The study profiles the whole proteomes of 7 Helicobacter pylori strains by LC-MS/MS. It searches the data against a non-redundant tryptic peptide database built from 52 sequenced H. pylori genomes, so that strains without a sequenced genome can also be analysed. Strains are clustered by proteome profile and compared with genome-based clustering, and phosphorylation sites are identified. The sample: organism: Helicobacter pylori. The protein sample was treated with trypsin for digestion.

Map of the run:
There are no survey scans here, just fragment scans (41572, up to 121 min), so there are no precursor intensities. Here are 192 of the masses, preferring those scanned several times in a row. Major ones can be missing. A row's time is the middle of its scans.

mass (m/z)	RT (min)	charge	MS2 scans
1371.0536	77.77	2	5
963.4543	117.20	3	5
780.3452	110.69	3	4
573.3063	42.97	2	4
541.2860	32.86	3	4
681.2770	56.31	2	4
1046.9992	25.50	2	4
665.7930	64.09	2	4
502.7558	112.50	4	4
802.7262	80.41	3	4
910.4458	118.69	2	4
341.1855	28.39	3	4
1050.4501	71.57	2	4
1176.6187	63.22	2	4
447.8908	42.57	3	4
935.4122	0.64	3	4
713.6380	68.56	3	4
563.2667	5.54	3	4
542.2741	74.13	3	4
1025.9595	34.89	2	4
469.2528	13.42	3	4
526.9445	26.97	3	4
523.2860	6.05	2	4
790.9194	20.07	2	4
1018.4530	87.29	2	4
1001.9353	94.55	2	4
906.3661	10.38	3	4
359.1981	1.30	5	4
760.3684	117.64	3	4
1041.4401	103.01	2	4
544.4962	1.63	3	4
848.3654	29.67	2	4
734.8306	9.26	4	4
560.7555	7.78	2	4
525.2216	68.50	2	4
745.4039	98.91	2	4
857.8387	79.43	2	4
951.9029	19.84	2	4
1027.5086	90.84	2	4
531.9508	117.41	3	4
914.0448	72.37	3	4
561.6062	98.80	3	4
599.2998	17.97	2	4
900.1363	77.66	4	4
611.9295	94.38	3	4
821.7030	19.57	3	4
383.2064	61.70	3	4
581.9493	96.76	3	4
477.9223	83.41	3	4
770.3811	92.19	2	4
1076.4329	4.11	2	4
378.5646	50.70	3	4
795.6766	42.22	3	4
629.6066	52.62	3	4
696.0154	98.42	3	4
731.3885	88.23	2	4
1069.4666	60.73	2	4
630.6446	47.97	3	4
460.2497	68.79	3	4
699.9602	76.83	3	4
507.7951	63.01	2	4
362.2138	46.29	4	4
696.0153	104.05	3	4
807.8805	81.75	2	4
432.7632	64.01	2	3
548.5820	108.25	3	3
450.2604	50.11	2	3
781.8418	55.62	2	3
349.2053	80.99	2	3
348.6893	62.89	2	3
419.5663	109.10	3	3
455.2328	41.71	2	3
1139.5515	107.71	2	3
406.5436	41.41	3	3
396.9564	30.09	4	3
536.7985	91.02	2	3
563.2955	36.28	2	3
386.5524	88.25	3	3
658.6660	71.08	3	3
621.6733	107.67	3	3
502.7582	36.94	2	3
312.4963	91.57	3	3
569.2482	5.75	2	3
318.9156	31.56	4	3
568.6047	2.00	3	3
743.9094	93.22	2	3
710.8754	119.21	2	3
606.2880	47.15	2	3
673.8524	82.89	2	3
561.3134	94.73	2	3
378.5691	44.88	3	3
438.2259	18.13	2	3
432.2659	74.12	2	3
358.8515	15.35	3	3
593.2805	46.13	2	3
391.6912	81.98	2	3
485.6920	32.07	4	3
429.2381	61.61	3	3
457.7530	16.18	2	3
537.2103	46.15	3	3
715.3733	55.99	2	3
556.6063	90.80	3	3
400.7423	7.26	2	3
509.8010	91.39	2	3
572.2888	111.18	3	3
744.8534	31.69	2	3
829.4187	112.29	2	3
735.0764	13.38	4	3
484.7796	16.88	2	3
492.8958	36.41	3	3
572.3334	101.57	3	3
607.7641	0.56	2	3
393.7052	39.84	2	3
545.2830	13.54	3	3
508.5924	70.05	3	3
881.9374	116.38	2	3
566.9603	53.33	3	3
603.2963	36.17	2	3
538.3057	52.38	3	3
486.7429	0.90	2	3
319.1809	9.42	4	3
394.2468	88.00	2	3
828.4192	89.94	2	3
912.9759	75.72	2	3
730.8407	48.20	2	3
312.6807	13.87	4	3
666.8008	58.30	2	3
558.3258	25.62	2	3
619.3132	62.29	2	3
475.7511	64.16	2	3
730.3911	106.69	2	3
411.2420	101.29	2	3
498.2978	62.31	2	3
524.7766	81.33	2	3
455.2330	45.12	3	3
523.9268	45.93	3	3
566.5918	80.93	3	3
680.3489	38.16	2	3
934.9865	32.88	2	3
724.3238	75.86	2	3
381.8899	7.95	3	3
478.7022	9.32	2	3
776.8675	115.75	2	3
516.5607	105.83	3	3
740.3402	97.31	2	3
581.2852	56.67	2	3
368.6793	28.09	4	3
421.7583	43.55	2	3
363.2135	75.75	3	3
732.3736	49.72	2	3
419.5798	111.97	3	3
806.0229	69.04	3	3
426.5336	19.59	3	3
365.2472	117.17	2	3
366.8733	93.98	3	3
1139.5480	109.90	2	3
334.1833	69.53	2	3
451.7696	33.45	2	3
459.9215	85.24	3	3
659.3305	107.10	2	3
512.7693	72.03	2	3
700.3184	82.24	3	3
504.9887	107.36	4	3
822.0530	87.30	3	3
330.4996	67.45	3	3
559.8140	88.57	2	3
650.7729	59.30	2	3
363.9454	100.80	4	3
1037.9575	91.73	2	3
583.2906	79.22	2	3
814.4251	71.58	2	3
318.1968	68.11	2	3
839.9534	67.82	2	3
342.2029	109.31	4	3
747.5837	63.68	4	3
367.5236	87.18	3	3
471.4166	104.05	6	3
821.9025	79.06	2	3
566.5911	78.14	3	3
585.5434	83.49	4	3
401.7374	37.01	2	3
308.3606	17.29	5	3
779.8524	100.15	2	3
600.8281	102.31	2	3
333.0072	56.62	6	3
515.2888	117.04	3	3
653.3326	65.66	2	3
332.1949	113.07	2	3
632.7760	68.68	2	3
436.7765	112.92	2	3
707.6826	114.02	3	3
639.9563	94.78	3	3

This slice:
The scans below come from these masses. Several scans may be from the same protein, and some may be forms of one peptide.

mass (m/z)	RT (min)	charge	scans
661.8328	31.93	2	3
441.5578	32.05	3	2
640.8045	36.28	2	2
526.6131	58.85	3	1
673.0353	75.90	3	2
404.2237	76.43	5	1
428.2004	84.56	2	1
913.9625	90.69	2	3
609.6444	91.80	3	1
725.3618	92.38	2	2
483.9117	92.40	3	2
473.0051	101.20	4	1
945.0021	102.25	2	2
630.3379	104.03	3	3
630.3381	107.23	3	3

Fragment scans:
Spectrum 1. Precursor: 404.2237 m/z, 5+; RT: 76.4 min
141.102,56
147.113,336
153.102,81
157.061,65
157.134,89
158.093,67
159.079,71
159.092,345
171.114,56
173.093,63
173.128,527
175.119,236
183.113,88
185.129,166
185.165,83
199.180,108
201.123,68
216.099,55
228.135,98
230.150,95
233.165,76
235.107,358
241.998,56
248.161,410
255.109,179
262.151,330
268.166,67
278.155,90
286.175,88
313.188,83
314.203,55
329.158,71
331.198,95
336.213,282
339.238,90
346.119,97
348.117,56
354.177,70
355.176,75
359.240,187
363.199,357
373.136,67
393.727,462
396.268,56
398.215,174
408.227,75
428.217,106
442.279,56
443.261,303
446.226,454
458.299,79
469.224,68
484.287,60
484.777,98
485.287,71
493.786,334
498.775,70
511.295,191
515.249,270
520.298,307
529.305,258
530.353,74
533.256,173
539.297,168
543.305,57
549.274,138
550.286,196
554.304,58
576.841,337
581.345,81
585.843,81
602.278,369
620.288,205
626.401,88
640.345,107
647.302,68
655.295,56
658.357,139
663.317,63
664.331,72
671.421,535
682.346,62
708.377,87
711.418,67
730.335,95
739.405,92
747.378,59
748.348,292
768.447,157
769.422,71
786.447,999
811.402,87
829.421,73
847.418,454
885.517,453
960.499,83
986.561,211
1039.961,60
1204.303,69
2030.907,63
Assignment: KTTDSSAGVLATVDGRPITK
Certainty: very strong, 99%
Interpreted peaks:
ion	m/z
y1	147.113
int LA-CO	157.134
int AT	173.093
int TV-CO	173.128
int TV-H2O	183.113
int LA	185.129
int TV	201.123
int SAG	216.099
int AGV	228.135
b2	230.150
y2	248.161
int LAT-H2O	268.166
int LAT	286.175
b3-H2O	313.188
int DGR	329.158
b3	331.198
y6^2	336.213
y7^2	393.727
b4-H2O	428.217
y8^2	443.261
b4	446.226
y4	458.299
y9-H2O^2	484.777
y9^2	493.786
b5-H2O	515.249
y10-H2O^2	520.298
y10^2	529.305
b5	533.256
y11-H2O^2	576.841
y11^2	585.843
b6-H2O	602.278
b6	620.288
y6	671.421
b8-H2O	730.335
b8	748.348
y7-NH3	769.422
y7	786.447
b9	847.418
y8	885.517
b10	960.499
y9	986.561

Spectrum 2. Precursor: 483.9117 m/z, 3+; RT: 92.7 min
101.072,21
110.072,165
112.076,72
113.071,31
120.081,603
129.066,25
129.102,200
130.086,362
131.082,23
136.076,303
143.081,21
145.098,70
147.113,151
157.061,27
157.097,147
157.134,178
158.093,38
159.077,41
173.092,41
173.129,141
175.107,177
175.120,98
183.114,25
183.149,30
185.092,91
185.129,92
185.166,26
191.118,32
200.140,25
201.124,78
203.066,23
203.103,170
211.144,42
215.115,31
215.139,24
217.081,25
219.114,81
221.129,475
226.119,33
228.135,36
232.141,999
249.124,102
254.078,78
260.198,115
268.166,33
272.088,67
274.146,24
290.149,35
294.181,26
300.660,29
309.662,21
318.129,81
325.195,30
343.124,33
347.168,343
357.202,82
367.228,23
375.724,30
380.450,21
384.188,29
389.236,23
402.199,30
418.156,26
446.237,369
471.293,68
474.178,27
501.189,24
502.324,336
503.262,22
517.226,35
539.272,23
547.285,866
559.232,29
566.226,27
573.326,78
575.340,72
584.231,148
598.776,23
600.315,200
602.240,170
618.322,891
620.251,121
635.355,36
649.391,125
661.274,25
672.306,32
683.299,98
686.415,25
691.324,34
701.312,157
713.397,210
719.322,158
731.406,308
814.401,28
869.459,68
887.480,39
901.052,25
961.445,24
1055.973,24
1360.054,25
Assignment: TTDSSAGVLATVDGR
Certainty: very strong, 99%
Interpreted peaks:
ion	m/z
int AG-CO	101.072
int AG	129.066
int GV-CO	129.102
int SA-CO	131.082
int AT-CO	145.098
int GV	157.097
int LA-CO	157.134
y1-NH3	158.093
int SA	159.077
int AT	173.092
int TV-CO	173.129
a2	175.107
y1	175.120
int TV-H2O	183.114
b2-H2O	185.092
int LA	185.129
int TV	201.124
int DS	203.066
b2	203.103
y2-NH3	215.115
int TD	217.081
int AGV	228.135
y2	232.141
y5^2	274.146
y6-H2O^2	300.660
y6^2	309.662
b3	318.129
y3	347.168
y7-H2O^2	357.202
y4	446.237
y5	547.285
y6-H2O	600.315
b7-H2O	602.240
y6	618.322
b7	620.251
a8	691.324
b8-H2O	701.312
y7-H2O	713.397
b8	719.322
y7	731.406
b9-H2O	814.401

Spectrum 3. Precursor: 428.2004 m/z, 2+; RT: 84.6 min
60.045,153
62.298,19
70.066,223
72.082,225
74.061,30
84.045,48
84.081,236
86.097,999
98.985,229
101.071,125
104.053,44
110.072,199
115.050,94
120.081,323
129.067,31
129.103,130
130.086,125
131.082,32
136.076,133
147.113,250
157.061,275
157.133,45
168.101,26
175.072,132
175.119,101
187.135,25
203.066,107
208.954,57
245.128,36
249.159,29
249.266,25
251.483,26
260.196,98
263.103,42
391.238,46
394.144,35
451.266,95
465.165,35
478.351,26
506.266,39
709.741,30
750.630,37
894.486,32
Assignment: SDFDMIK
Certainty: very strong, 99%
Interpreted peaks:
ion	m/z
a1	60.045
K-NH3 immonium	84.081
L/I immonium	86.097
M immonium	104.053
F immonium	120.081
y1-H2O	129.103
y1-NH3	130.086
y1	147.113
a2	175.072
b2	203.066
y2	260.196
int DF	263.103
y3	391.238
int FDM	394.144
b4	465.165
y4	506.266

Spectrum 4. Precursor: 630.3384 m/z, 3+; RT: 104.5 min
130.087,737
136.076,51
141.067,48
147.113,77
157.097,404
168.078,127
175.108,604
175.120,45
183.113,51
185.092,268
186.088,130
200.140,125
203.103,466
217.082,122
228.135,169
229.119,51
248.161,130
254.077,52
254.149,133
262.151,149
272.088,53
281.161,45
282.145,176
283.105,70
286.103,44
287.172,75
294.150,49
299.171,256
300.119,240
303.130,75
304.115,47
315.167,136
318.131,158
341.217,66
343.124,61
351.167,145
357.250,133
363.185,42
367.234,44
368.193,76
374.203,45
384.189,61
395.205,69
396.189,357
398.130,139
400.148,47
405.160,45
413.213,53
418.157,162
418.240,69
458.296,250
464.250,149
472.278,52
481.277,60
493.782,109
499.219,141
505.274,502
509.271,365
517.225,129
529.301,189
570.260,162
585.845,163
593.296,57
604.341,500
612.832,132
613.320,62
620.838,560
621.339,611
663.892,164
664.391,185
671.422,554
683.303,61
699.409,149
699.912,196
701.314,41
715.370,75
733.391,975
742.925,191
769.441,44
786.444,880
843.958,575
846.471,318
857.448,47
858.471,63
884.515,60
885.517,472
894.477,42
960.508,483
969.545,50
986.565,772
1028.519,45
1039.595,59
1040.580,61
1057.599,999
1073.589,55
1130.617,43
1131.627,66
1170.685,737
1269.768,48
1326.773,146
Compared with scan 1, the neutral mass is about 128.09 Da lighter. Recurring here: that scan's y4, y6, y7, y8, y9, y9^2, y10^2 and y11^2. Shifted by that mass: that scan's b3 to 203.103 (b2 here), b4 to 318.131 (b3 here), b5 to 405.160 (b4 here).
Assignment: TTDSSAGVLATVDGRPITK
Certainty: very strong, 99%
Interpreted peaks:
ion	m/z
y1-NH3	130.087
y1	147.113
int GV	157.097
a2	175.108
b2-H2O	185.092
b2	203.103
int TD	217.082
int AGV	228.135
y2	248.161
int TDS-H2O	286.103
b3-H2O	300.119
int SSAG	303.130
int TDS	304.115
int SAGV	315.167
b3	318.131
int AGVL	341.217
b4	405.160
y4	458.296
y9^2	493.782
y10^2	529.301
y11^2	585.845
y13^2	663.892
y13^2+i	664.391
y6	671.422
y14^2	699.409
y14^2+i	699.912
b8-H2O	701.314
y15^2	742.925
y7	786.444
y17^2	843.958
y8	885.517
y18^2	894.477
y9-NH3	969.545
y9	986.565
y10-H2O	1039.595
y10-NH3	1040.580
y10	1057.599
y11	1170.685
y12	1269.768
y13	1326.773

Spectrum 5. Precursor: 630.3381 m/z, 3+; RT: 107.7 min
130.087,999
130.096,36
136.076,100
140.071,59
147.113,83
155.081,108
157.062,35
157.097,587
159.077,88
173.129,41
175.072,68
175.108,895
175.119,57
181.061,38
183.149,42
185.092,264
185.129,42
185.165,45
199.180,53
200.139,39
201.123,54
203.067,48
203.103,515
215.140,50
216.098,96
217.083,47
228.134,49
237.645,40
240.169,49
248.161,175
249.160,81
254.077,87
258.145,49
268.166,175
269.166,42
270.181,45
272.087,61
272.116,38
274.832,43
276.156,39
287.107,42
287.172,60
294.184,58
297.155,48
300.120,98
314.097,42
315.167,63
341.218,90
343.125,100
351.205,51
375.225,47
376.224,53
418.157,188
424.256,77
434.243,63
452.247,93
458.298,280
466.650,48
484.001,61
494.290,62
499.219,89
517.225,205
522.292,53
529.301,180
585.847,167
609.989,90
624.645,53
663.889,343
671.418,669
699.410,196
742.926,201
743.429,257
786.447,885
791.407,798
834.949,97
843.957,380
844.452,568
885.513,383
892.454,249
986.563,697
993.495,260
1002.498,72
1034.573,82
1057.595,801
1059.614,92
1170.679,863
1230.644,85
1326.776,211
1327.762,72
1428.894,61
Same precursor as scan 4, but 3 min later. The peaks in common include that scan's y10^2, y11, y11^2, y13, y13^2, y14^2, y15^2 and y17^2.
Assignment: TTDSSAGVLATVDGRPITK
Certainty: very strong, 99%
Interpreted peaks:
ion	m/z
y1-NH3	130.087
y1	147.113
int SS-H2O	157.062
int GV	157.097
int SA	159.077
int TV-CO	173.129
int SS	175.072
a2	175.108
b2-H2O	185.092
int LA	185.129
int TV	201.123
int DS	203.067
b2	203.103
int IT	215.140
int SAG	216.098
int TD	217.083
int AGV	228.134
y2	248.161
int GVL	270.181
b3-H2O	300.120
int SAGV	315.167
int AGVL	341.218
y4	458.298
y10^2	529.301
y11^2	585.847
y13^2	663.889
y6	671.418
y14^2	699.410
y15^2	742.926
y15^2+i	743.429
y7	786.447
y17-H2O^2	834.949
y17^2	843.957
y17^2+i	844.452
y8	885.513
y9	986.563
y10	1057.595
y11	1170.679
y13	1326.776

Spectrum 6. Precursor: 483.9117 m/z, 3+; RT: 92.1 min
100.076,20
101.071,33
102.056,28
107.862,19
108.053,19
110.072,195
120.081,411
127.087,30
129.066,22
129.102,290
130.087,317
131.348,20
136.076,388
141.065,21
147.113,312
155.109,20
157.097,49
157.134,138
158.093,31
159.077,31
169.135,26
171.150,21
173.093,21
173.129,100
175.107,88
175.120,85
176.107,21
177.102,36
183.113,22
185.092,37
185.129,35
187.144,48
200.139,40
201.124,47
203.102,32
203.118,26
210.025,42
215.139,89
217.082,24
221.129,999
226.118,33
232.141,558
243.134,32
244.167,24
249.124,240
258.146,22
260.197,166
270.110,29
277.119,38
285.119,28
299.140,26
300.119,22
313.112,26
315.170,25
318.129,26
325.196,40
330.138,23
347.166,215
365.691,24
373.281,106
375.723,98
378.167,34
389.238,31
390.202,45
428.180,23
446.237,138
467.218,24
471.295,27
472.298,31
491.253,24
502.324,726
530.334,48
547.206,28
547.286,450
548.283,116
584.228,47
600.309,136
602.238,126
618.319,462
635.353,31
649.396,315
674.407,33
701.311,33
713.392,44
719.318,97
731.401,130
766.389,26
Same precursor as scan 2. The peaks in common include that scan's b8, y1, y2, y3, y4, y5, y6 and y7.
Assignment: TTDSSAGVLATVDGR
Certainty: very strong, 99%
Interpreted peaks:
ion	m/z
y1-NH3	158.093
a2	175.107
y1	175.120
b2-H2O	185.092
b2	203.102
y2	232.141
b3-H2O	300.119
b3	318.129
y3-NH3	330.138
y3	347.166
y4	446.237
y5	547.286
y6-H2O	600.309
b7-H2O	602.238
y6	618.319
b8-H2O	701.311
y7-H2O	713.392
b8	719.318
y7	731.401

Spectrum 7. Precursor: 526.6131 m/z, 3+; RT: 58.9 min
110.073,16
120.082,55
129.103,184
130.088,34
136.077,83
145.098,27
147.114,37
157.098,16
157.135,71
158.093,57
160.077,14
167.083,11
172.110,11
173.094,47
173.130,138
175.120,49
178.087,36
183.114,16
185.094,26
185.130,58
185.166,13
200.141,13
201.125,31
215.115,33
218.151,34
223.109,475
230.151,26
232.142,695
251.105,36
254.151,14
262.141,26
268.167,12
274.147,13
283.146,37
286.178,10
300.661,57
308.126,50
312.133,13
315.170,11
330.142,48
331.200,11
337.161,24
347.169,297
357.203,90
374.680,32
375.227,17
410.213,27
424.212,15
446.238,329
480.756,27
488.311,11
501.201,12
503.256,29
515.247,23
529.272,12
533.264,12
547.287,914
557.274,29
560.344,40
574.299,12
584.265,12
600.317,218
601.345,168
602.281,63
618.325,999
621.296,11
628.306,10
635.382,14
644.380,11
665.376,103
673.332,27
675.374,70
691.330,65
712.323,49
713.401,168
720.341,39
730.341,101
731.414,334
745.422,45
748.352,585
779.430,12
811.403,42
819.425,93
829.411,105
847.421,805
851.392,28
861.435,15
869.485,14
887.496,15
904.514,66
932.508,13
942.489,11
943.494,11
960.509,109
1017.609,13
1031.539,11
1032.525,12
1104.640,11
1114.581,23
Compared with scan 2, the neutral mass is about 128.10 Da heavier. The peaks in common include that scan's y1, y2, y3, y4, y5, y5^2, y6 and y7. Moved by the same mass: scan 2's b2 to 331.200 (b3 here), b7 to 748.352 (b8 here), b8 to 847.421 (b9 here).
Assignment: KTTDSSAGVLATVDGR
Certainty: strong, 90%
Interpreted peaks:
ion	m/z
int AT-CO	145.098
b3-H2O^2	157.098
int LA-CO	157.135
y1-NH3	158.093
int AT	173.094
int TV-CO	173.130
y1	175.120
int TV-H2O	183.114
int LA	185.130
int TV	201.125
y2-NH3	215.115
b2	230.151
y2	232.142
int LAT-H2O	268.167
y5^2	274.147
int LAT	286.178
y6-H2O^2	300.661
int SAGV	315.170
y3-NH3	330.142
b3	331.200
b7-H2O^2	337.161
y3	347.169
y7-H2O^2	357.203
b8^2	374.680
b9^2	424.212
y4	446.238
b10^2	480.756
b5-H2O	515.247
y5-H2O	529.272
b5	533.264
y5	547.287
y6-H2O	600.317
b6-H2O	602.281
y6	618.325
b7	691.330
y7-H2O	713.401
b8-H2O	730.341
y7	731.414
b8	748.352
a9	819.425
b9-H2O	829.411
b9	847.421
y9-H2O	869.485
y9	887.496
a10	932.508
b10-H2O	942.489
b10-H2O+i	943.494
b10	960.509
b11	1031.539
b12-H2O	1114.581

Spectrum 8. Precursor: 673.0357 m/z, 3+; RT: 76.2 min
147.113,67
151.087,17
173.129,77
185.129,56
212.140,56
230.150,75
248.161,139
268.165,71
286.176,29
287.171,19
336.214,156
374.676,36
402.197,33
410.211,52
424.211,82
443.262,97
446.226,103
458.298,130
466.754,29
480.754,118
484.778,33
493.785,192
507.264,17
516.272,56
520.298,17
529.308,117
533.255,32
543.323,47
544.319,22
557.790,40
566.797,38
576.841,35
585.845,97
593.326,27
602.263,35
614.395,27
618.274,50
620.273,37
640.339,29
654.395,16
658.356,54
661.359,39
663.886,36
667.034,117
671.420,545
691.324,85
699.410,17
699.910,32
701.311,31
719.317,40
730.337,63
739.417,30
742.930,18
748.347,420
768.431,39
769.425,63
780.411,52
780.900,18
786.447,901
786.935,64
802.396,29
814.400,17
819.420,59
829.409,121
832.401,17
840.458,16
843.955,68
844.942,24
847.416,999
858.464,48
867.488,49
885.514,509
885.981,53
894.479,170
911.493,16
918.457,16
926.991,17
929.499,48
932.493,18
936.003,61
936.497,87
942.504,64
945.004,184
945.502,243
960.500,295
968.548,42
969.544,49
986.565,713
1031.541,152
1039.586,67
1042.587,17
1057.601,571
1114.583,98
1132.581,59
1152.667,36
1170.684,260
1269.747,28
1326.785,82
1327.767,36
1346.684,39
The same neutral mass as scan 1, at another charge and at about the same time. Recurring here: that scan's y6^2, y7, y8, y8^2, y9, y9^2, y10^2 and y11^2.
Assignment: KTTDSSAGVLATVDGRPITK
Certainty: very strong, 99%
Interpreted peaks:
ion	m/z
y1	147.113
int LA	185.129
b2-H2O	212.140
b2	230.150
y2	248.161
int LAT-H2O	268.165
int LAT	286.176
y6^2	336.214
b8^2	374.676
b9^2	424.211
y8^2	443.262
b4	446.226
y4	458.298
b10^2	480.754
y9-H2O^2	484.778
y9^2	493.785
b11-H2O^2	507.264
b11^2	516.272
y10-H2O^2	520.298
y10^2	529.308
b5	533.255
b12-H2O^2	557.790
b12^2	566.797
y11-H2O^2	576.841
y11^2	585.845
y5	614.395
y6-NH3	654.395
y13^2	663.886
p-H2O^3	667.034
y6	671.420
b7	691.324
y14^2	699.410
b8-H2O	730.337
y15^2	742.930
b8	748.347
y7-H2O	768.431
y7-NH3	769.425
b16^2	780.411
y7	786.447
a9	819.420
b9-H2O	829.409
y17^2	843.955
b9	847.416
y8	885.514
y18^2	894.479
b19-H2O^2	926.991
b19^2	936.003
y19-NH3^2	936.497
y19^2	945.004
y19^2+i	945.502
b10	960.500
y9-H2O	968.548
y9-NH3	969.544
y9	986.565
b11	1031.541
y10-H2O	1039.586
y10	1057.601
b12-H2O	1114.583
b12	1132.581
y11-H2O	1152.667
y11	1170.684
y12	1269.747
y13	1326.785
b14	1346.684

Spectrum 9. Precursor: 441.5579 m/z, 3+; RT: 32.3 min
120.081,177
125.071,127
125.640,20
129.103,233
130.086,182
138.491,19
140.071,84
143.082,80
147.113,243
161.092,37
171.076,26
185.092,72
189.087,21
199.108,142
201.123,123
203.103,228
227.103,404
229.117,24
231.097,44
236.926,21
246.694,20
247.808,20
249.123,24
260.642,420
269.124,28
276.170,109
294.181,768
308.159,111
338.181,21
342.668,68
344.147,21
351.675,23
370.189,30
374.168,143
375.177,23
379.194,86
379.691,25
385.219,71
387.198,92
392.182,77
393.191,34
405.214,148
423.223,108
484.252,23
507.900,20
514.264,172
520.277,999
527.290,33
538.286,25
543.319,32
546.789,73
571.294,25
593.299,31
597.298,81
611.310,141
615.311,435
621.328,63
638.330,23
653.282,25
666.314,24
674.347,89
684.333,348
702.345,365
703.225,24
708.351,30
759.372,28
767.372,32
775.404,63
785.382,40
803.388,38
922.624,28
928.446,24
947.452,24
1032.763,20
Assignment: TERLDSTPEFK
Certainty: very strong, 99%
Interpreted peaks:
ion	m/z
F immonium	120.081
y1-H2O	129.103
y1-NH3	130.086
y1	147.113
int ST-CO	161.092
int ST-H2O	171.076
int ST	189.087
int TP	199.108
int LD-CO	201.123
a2	203.103
int PE	227.103
int LD	229.117
b2	231.097
y4^2	260.642
y2-H2O	276.170
y2	294.181
b5^2	308.159
b6-H2O^2	342.668
b6^2	351.675
int PEF	374.168
int RLD	385.219
b3	387.198
b7-H2O^2	393.191
y3-H2O	405.214
y3	423.223
int ERLD	514.264
y4	520.277
y9^2	546.789
b5-H2O	597.298
y10^2	611.310
b5	615.311
y5	621.328
a6	674.347
b6-H2O	684.333
b6	702.345
y6	708.351
b7-H2O	785.382
b7	803.388

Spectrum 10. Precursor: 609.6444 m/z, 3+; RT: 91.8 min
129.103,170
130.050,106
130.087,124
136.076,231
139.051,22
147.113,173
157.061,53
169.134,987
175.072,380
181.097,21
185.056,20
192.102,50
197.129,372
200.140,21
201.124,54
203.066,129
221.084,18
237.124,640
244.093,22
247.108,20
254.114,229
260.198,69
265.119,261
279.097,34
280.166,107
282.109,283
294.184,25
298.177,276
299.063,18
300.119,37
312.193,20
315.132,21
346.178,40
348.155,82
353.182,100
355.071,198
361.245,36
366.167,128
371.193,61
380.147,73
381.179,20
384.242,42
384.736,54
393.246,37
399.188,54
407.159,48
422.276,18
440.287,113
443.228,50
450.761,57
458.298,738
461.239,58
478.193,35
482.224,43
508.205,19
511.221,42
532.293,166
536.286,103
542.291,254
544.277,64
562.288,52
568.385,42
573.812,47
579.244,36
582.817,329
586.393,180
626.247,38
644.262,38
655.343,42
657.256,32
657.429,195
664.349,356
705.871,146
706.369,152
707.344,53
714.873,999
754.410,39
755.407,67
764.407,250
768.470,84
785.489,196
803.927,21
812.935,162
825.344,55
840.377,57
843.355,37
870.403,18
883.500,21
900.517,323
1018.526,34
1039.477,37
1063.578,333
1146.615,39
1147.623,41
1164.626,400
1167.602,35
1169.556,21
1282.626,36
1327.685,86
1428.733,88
Assignment: DSPVTYTYDQAKPTIK
Certainty: very strong, 99%
Interpreted peaks:
ion	m/z
y1-H2O	129.103
y1-NH3	130.087
Y immonium	136.076
y1	147.113
int PV-CO	169.134
a2	175.072
b2-H2O	185.056
int PV	197.129
int AK	200.140
int VT	201.124
b2	203.066
int TY-CO	237.124
int DQ	244.093
int TY-H2O	247.108
y2	260.198
int TY	265.119
int YD	279.097
int PVT-H2O	280.166
b3-H2O	282.109
int PTI-H2O	294.184
int PVT	298.177
b3	300.119
int PTI	312.193
int DQA	315.132
int TYT-H2O	348.155
y3	361.245
int TYT	366.167
a4	371.193
int TYD	380.147
b4-H2O	381.179
y7-H2O^2	384.242
y7-NH3^2	384.736
y7^2	393.246
b4	399.188
int YDQ	407.159
y4-H2O	440.287
int DQAK	443.228
y8^2	450.761
y4	458.298
int PVTY	461.239
int YDQA	478.193
b5-H2O	482.224
int TYDQ	508.205
y9^2	532.293
y14^3	542.291
int PVTYT	562.288
y5-H2O	568.385
y10-H2O^2	573.812
y10^2	582.817
y5	586.393
y11-H2O^2	655.343
y6	657.429
y11^2	664.349
y12-H2O^2	705.871
y12-H2O^2+i	706.369
y12^2	714.873
y13-H2O^2	755.407
y13^2	764.407
y7-NH3	768.470
y7	785.489
y14-H2O^2	803.927
y14^2	812.935
y8	900.517
y9	1063.578
y10-H2O	1146.615
y10-H2O+i	1147.623
y10	1164.626
y11	1327.685
y12	1428.733

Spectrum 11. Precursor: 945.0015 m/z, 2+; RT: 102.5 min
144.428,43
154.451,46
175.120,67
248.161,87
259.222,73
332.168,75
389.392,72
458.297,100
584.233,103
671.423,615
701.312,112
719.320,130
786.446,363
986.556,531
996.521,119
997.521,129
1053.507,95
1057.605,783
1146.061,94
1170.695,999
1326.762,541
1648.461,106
Same neutral mass as scan 5, in a different charge state, but 5 min earlier. The peaks in common include that scan's y2, y4, y6, y7, y9, y10, y11 and y13.
Assignment: TTDSSAGVLATVDGRPITK
Certainty: strong, 90%
Interpreted peaks:
ion	m/z
y2	248.161
y4	458.297
y6	671.423
b8-H2O	701.312
b8	719.320
y7	786.446
y9	986.556
y10	1057.605
y11	1170.695
y13	1326.762

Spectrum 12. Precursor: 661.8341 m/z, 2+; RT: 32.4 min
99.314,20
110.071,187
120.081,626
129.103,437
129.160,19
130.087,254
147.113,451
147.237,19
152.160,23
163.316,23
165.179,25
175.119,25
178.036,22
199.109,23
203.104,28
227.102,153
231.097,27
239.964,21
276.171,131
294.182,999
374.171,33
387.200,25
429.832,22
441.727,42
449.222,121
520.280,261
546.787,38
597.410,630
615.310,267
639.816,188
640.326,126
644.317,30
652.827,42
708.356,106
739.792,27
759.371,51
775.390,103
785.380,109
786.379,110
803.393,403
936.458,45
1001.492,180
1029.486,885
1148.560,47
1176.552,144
The same neutral mass as scan 9, at another charge and at about the same time. The peaks in common include that scan's b3, b5, b7, y1, y2, y4, y6 and y9^2.
Assignment: TERLDSTPEFK
Certainty: very strong, 99%
Interpreted peaks:
ion	m/z
F immonium	120.081
y1-H2O	129.103
y1-NH3	130.087
y1	147.113
int TP	199.109
a2	203.104
int PE	227.102
b2	231.097
y2-H2O	276.171
y2	294.182
int PEF	374.171
b3	387.200
y4	520.280
y9^2	546.787
b5	615.310
p-H2O^2	652.827
y6	708.356
a7	775.390
b7-H2O	785.380
b7-H2O+i	786.379
b7	803.393
y8	936.458
a9	1001.492
b9	1029.486
a10	1148.560
b10	1176.552

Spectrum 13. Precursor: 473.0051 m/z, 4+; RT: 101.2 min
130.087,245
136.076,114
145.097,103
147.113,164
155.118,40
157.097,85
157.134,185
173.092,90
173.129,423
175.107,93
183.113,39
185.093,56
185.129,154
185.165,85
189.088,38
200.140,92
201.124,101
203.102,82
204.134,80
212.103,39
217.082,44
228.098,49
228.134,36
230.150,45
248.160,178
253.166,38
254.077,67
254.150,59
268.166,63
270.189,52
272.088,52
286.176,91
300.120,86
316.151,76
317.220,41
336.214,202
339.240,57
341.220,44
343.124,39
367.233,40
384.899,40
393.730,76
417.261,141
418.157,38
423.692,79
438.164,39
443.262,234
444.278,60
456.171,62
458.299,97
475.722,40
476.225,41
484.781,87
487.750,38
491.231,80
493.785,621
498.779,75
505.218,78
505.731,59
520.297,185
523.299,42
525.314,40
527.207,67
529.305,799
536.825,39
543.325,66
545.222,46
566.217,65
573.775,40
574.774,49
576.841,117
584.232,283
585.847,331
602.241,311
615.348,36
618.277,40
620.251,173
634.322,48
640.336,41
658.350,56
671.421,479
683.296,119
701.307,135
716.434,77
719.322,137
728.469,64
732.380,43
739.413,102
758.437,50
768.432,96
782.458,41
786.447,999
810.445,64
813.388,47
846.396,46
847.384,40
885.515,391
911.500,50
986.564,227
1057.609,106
The same neutral mass as scan 5, in a different charge state, but 7 min earlier. Recurring here: scan 5's y4, y6, y7, y8, y9, y10, y10^2 and y11^2.
Assignment: TTDSSAGVLATVDGRPITK
Certainty: very strong, 99%
Interpreted peaks:
ion	m/z
y1-NH3	130.087
int AT-CO	145.097
y1	147.113
int GV	157.097
int LA-CO	157.134
int AT	173.092
int TV-CO	173.129
a2	175.107
int TV-H2O	183.113
b2-H2O	185.093
int LA	185.129
int TD-CO	189.088
int TV	201.124
b2	203.102
int TD	217.082
int AGV	228.134
y2-H2O	230.150
y2	248.160
int LAT-H2O	268.166
int LAT	286.176
b3-H2O	300.120
int TVD	316.151
y6^2	336.214
int AGVL	341.220
y7^2	393.730
y8^2	443.262
y4	458.299
y9-H2O^2	484.781
y9^2	493.785
y10-H2O^2	520.297
y10^2	529.305
b6-H2O	545.222
y11-H2O^2	576.841
y11^2	585.847
b7-H2O	602.241
b7	620.251
y6	671.421
b8-H2O	701.307
b8	719.322
y7-H2O	768.432
y7	786.447
y8	885.515
y9	986.564
y10	1057.609

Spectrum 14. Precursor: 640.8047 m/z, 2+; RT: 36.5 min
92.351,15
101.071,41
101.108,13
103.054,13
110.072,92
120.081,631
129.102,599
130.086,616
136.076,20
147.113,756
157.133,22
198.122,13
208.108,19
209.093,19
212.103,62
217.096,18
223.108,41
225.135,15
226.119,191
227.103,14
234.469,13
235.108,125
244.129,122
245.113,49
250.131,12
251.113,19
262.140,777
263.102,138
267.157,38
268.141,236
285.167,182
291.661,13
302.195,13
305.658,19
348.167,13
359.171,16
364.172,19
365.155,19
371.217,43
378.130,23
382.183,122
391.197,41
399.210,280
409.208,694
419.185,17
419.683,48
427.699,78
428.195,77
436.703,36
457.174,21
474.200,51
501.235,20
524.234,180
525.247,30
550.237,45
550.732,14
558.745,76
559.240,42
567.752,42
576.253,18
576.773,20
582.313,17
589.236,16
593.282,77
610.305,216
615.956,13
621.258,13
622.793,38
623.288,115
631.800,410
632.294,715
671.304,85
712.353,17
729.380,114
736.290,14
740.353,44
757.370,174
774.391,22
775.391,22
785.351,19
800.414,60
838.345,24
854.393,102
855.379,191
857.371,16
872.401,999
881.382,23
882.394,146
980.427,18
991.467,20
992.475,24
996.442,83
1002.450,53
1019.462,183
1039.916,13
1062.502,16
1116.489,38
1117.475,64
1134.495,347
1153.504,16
Assignment: QRNPNFDFDK
Certainty: very strong, 99%
Interpreted peaks:
ion	m/z
a1	101.071
K immonium	101.108
F immonium	120.081
y1-H2O	129.102
y1-NH3	130.086
y1	147.113
int NP	212.103
int FD-CO	235.108
y2-H2O	244.129
y2-NH3	245.113
y2	262.140
int FD	263.102
b2-H2O	267.157
b2-NH3	268.141
b2	285.167
b5^2	305.658
int PNF	359.171
a3	371.217
int DFD	378.130
b3-NH3	382.183
y3-H2O	391.197
b3	399.210
y3	409.208
b7-H2O^2	427.699
b7-NH3^2	428.195
b7^2	436.703
int PNFD	474.200
b8-H2O^2	501.235
y4	524.234
b9-H2O^2	558.745
b9-NH3^2	559.240
b9^2	567.752
y9^2	576.773
a5	582.313
b5-NH3	593.282
b5	610.305
p-H2O^2	631.800
p-NH3^2	632.294
y5	671.304
a6	729.380
int PNFDFD	736.290
b6-NH3	740.353
b6	757.370
y6	785.351
b7-H2O	854.393
b7-NH3	855.379
b7	872.401
y7	882.394
y8	996.442
b8-NH3	1002.450
b8	1019.462
b9-H2O	1116.489
b9-NH3	1117.475
b9	1134.495

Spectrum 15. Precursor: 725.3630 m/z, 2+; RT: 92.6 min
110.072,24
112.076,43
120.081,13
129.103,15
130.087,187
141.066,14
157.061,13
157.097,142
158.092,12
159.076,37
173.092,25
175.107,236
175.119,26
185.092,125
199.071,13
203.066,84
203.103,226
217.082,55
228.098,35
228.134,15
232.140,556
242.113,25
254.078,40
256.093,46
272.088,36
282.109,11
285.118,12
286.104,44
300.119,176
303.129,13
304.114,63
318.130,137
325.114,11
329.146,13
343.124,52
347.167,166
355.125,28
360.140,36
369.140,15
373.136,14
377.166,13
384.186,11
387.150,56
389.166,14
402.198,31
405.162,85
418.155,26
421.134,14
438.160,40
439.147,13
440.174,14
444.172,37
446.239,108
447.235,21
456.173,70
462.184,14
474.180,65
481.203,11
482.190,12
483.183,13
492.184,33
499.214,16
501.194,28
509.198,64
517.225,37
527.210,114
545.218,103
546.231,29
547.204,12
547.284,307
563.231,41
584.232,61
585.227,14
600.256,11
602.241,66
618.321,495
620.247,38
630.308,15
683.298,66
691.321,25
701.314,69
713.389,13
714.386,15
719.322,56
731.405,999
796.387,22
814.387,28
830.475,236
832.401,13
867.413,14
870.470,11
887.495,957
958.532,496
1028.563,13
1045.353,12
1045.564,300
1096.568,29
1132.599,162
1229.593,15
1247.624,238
Same neutral mass as scan 2, at another charge and at about the same time. The peaks in common include scan 2's b8, y1, y2, y3, y4, y5, y6 and y7.
Assignment: TTDSSAGVLATVDGR
Certainty: very strong, 99%
Interpreted peaks:
ion	m/z
int GV-CO	129.103
int SA-H2O	141.066
int GV	157.097
y1-NH3	158.092
int SA	159.076
int AT	173.092
a2	175.107
y1	175.119
b2-H2O	185.092
int TD-H2O	199.071
int DS	203.066
b2	203.103
int TD	217.082
int AGV	228.134
y2	232.140
int TDS-H2O	286.104
b3-H2O	300.119
int SSAG	303.129
int TDS	304.114
b3	318.130
y3	347.167
a4	377.166
b4-H2O	387.150
b4	405.162
y4	446.239
b5-H2O	474.180
b6-H2O	545.218
y5	547.284
b6	563.231
b7-H2O	602.241
y6	618.321
b7	620.247
b8-H2O	701.314
y7-H2O	713.389
b8	719.322
y7	731.405
y8	830.475
b9	832.401
y9-NH3	870.470
y9	887.495
y10	958.532
y11	1045.564
y12	1132.599
y13	1247.624

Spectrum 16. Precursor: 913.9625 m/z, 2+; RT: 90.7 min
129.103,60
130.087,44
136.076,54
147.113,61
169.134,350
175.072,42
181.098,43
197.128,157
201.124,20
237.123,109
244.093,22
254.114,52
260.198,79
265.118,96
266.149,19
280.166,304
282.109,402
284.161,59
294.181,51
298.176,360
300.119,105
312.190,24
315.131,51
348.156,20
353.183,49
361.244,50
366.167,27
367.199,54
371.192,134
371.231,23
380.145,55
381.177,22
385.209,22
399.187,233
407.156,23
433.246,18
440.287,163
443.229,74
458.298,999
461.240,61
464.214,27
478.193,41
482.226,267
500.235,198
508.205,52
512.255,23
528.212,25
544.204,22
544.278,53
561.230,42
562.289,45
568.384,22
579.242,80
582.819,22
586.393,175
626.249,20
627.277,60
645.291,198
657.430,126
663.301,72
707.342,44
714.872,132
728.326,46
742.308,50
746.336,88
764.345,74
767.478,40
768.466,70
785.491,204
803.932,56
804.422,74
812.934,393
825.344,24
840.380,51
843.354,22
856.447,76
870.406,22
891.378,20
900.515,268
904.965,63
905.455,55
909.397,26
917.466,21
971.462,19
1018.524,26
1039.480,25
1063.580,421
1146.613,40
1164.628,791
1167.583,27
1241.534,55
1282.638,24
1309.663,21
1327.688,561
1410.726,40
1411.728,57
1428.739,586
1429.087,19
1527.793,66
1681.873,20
The same neutral mass as scan 10, at another charge. Recurring here: that scan's y8, y9, y10, y10^2, y11, y12, y12^2 and y14^2.
Assignment: DSPVTYTYDQAKPTIK
Certainty: very strong, 99%
Interpreted peaks:
ion	m/z
y1-H2O	129.103
y1-NH3	130.087
Y immonium	136.076
y1	147.113
int PV-CO	169.134
a2	175.072
int PV	197.128
int VT	201.124
int TY-CO	237.123
int DQ	244.093
y2	260.198
int TY	265.118
int SPV-H2O	266.149
int PVT-H2O	280.166
b3-H2O	282.109
int SPV	284.161
int PTI-H2O	294.181
int PVT	298.176
b3	300.119
int PTI	312.190
int DQA	315.131
int TYT-H2O	348.156
y3	361.244
int TYT	366.167
a4	371.192
int TYD	380.145
b4-H2O	381.177
int SPVT	385.209
b4	399.187
int YDQ	407.156
y4-H2O	440.287
int DQAK	443.229
y4	458.298
int PVTY	461.240
int YDQA	478.193
b5-H2O	482.226
b5	500.235
int TYDQ	508.205
int PVTYT	562.289
y5-H2O	568.384
y10^2	582.819
y5	586.393
b6-H2O	645.291
y6	657.430
b6	663.301
y12^2	714.872
b7-H2O	746.336
b7	764.345
y7-H2O	767.478
y7-NH3	768.466
y7	785.491
y14-H2O^2	803.932
y14-NH3^2	804.422
y14^2	812.934
y15^2	856.447
y8	900.515
p-H2O^2	904.965
p-NH3^2	905.455
b8-H2O	909.397
y9	1063.580
y10-H2O	1146.613
y10	1164.628
b11	1241.534
y11	1327.688
y12-H2O	1410.726
y12-H2O+i	1411.728
y12	1428.739
y13	1527.793

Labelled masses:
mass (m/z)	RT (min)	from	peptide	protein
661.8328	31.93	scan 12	TERLDSTPEFK	a variant or close relative of HP_0175
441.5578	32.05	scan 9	TERLDSTPEFK	a variant or close relative of HP_0175
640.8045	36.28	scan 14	QRNPNFDFDK	HP_0175 (or a close relative)
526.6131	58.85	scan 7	KTTDSSAGVLATVDGR	HP_0175
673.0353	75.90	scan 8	KTTDSSAGVLATVDGRPITK	HP_0175
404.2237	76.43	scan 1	KTTDSSAGVLATVDGRPITK	HP_0175
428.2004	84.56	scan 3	SDFDMIK	HP_0175 (or a close relative)
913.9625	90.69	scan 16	DSPVTYTYDQAKPTIK	a variant or close relative of HP_0175
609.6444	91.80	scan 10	DSPVTYTYDQAKPTIK	a variant or close relative of HP_0175
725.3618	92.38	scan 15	TTDSSAGVLATVDGR	HP_0175
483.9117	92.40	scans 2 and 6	TTDSSAGVLATVDGR	HP_0175
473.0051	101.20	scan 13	TTDSSAGVLATVDGRPITK	HP_0175
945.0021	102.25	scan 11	TTDSSAGVLATVDGRPITK	HP_0175
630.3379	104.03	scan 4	TTDSSAGVLATVDGRPITK	HP_0175
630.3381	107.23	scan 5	TTDSSAGVLATVDGRPITK	HP_0175

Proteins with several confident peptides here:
- Scans 1, 2, 3, 4, 5, 6, 7, 8, 9, 10, 11, 12, 13, 14, 15 and 16: 8 peptides of Putative peptidyl-prolyl cis-trans isomerase HP_0175 (HP_0175, P56112) or of its close relatives.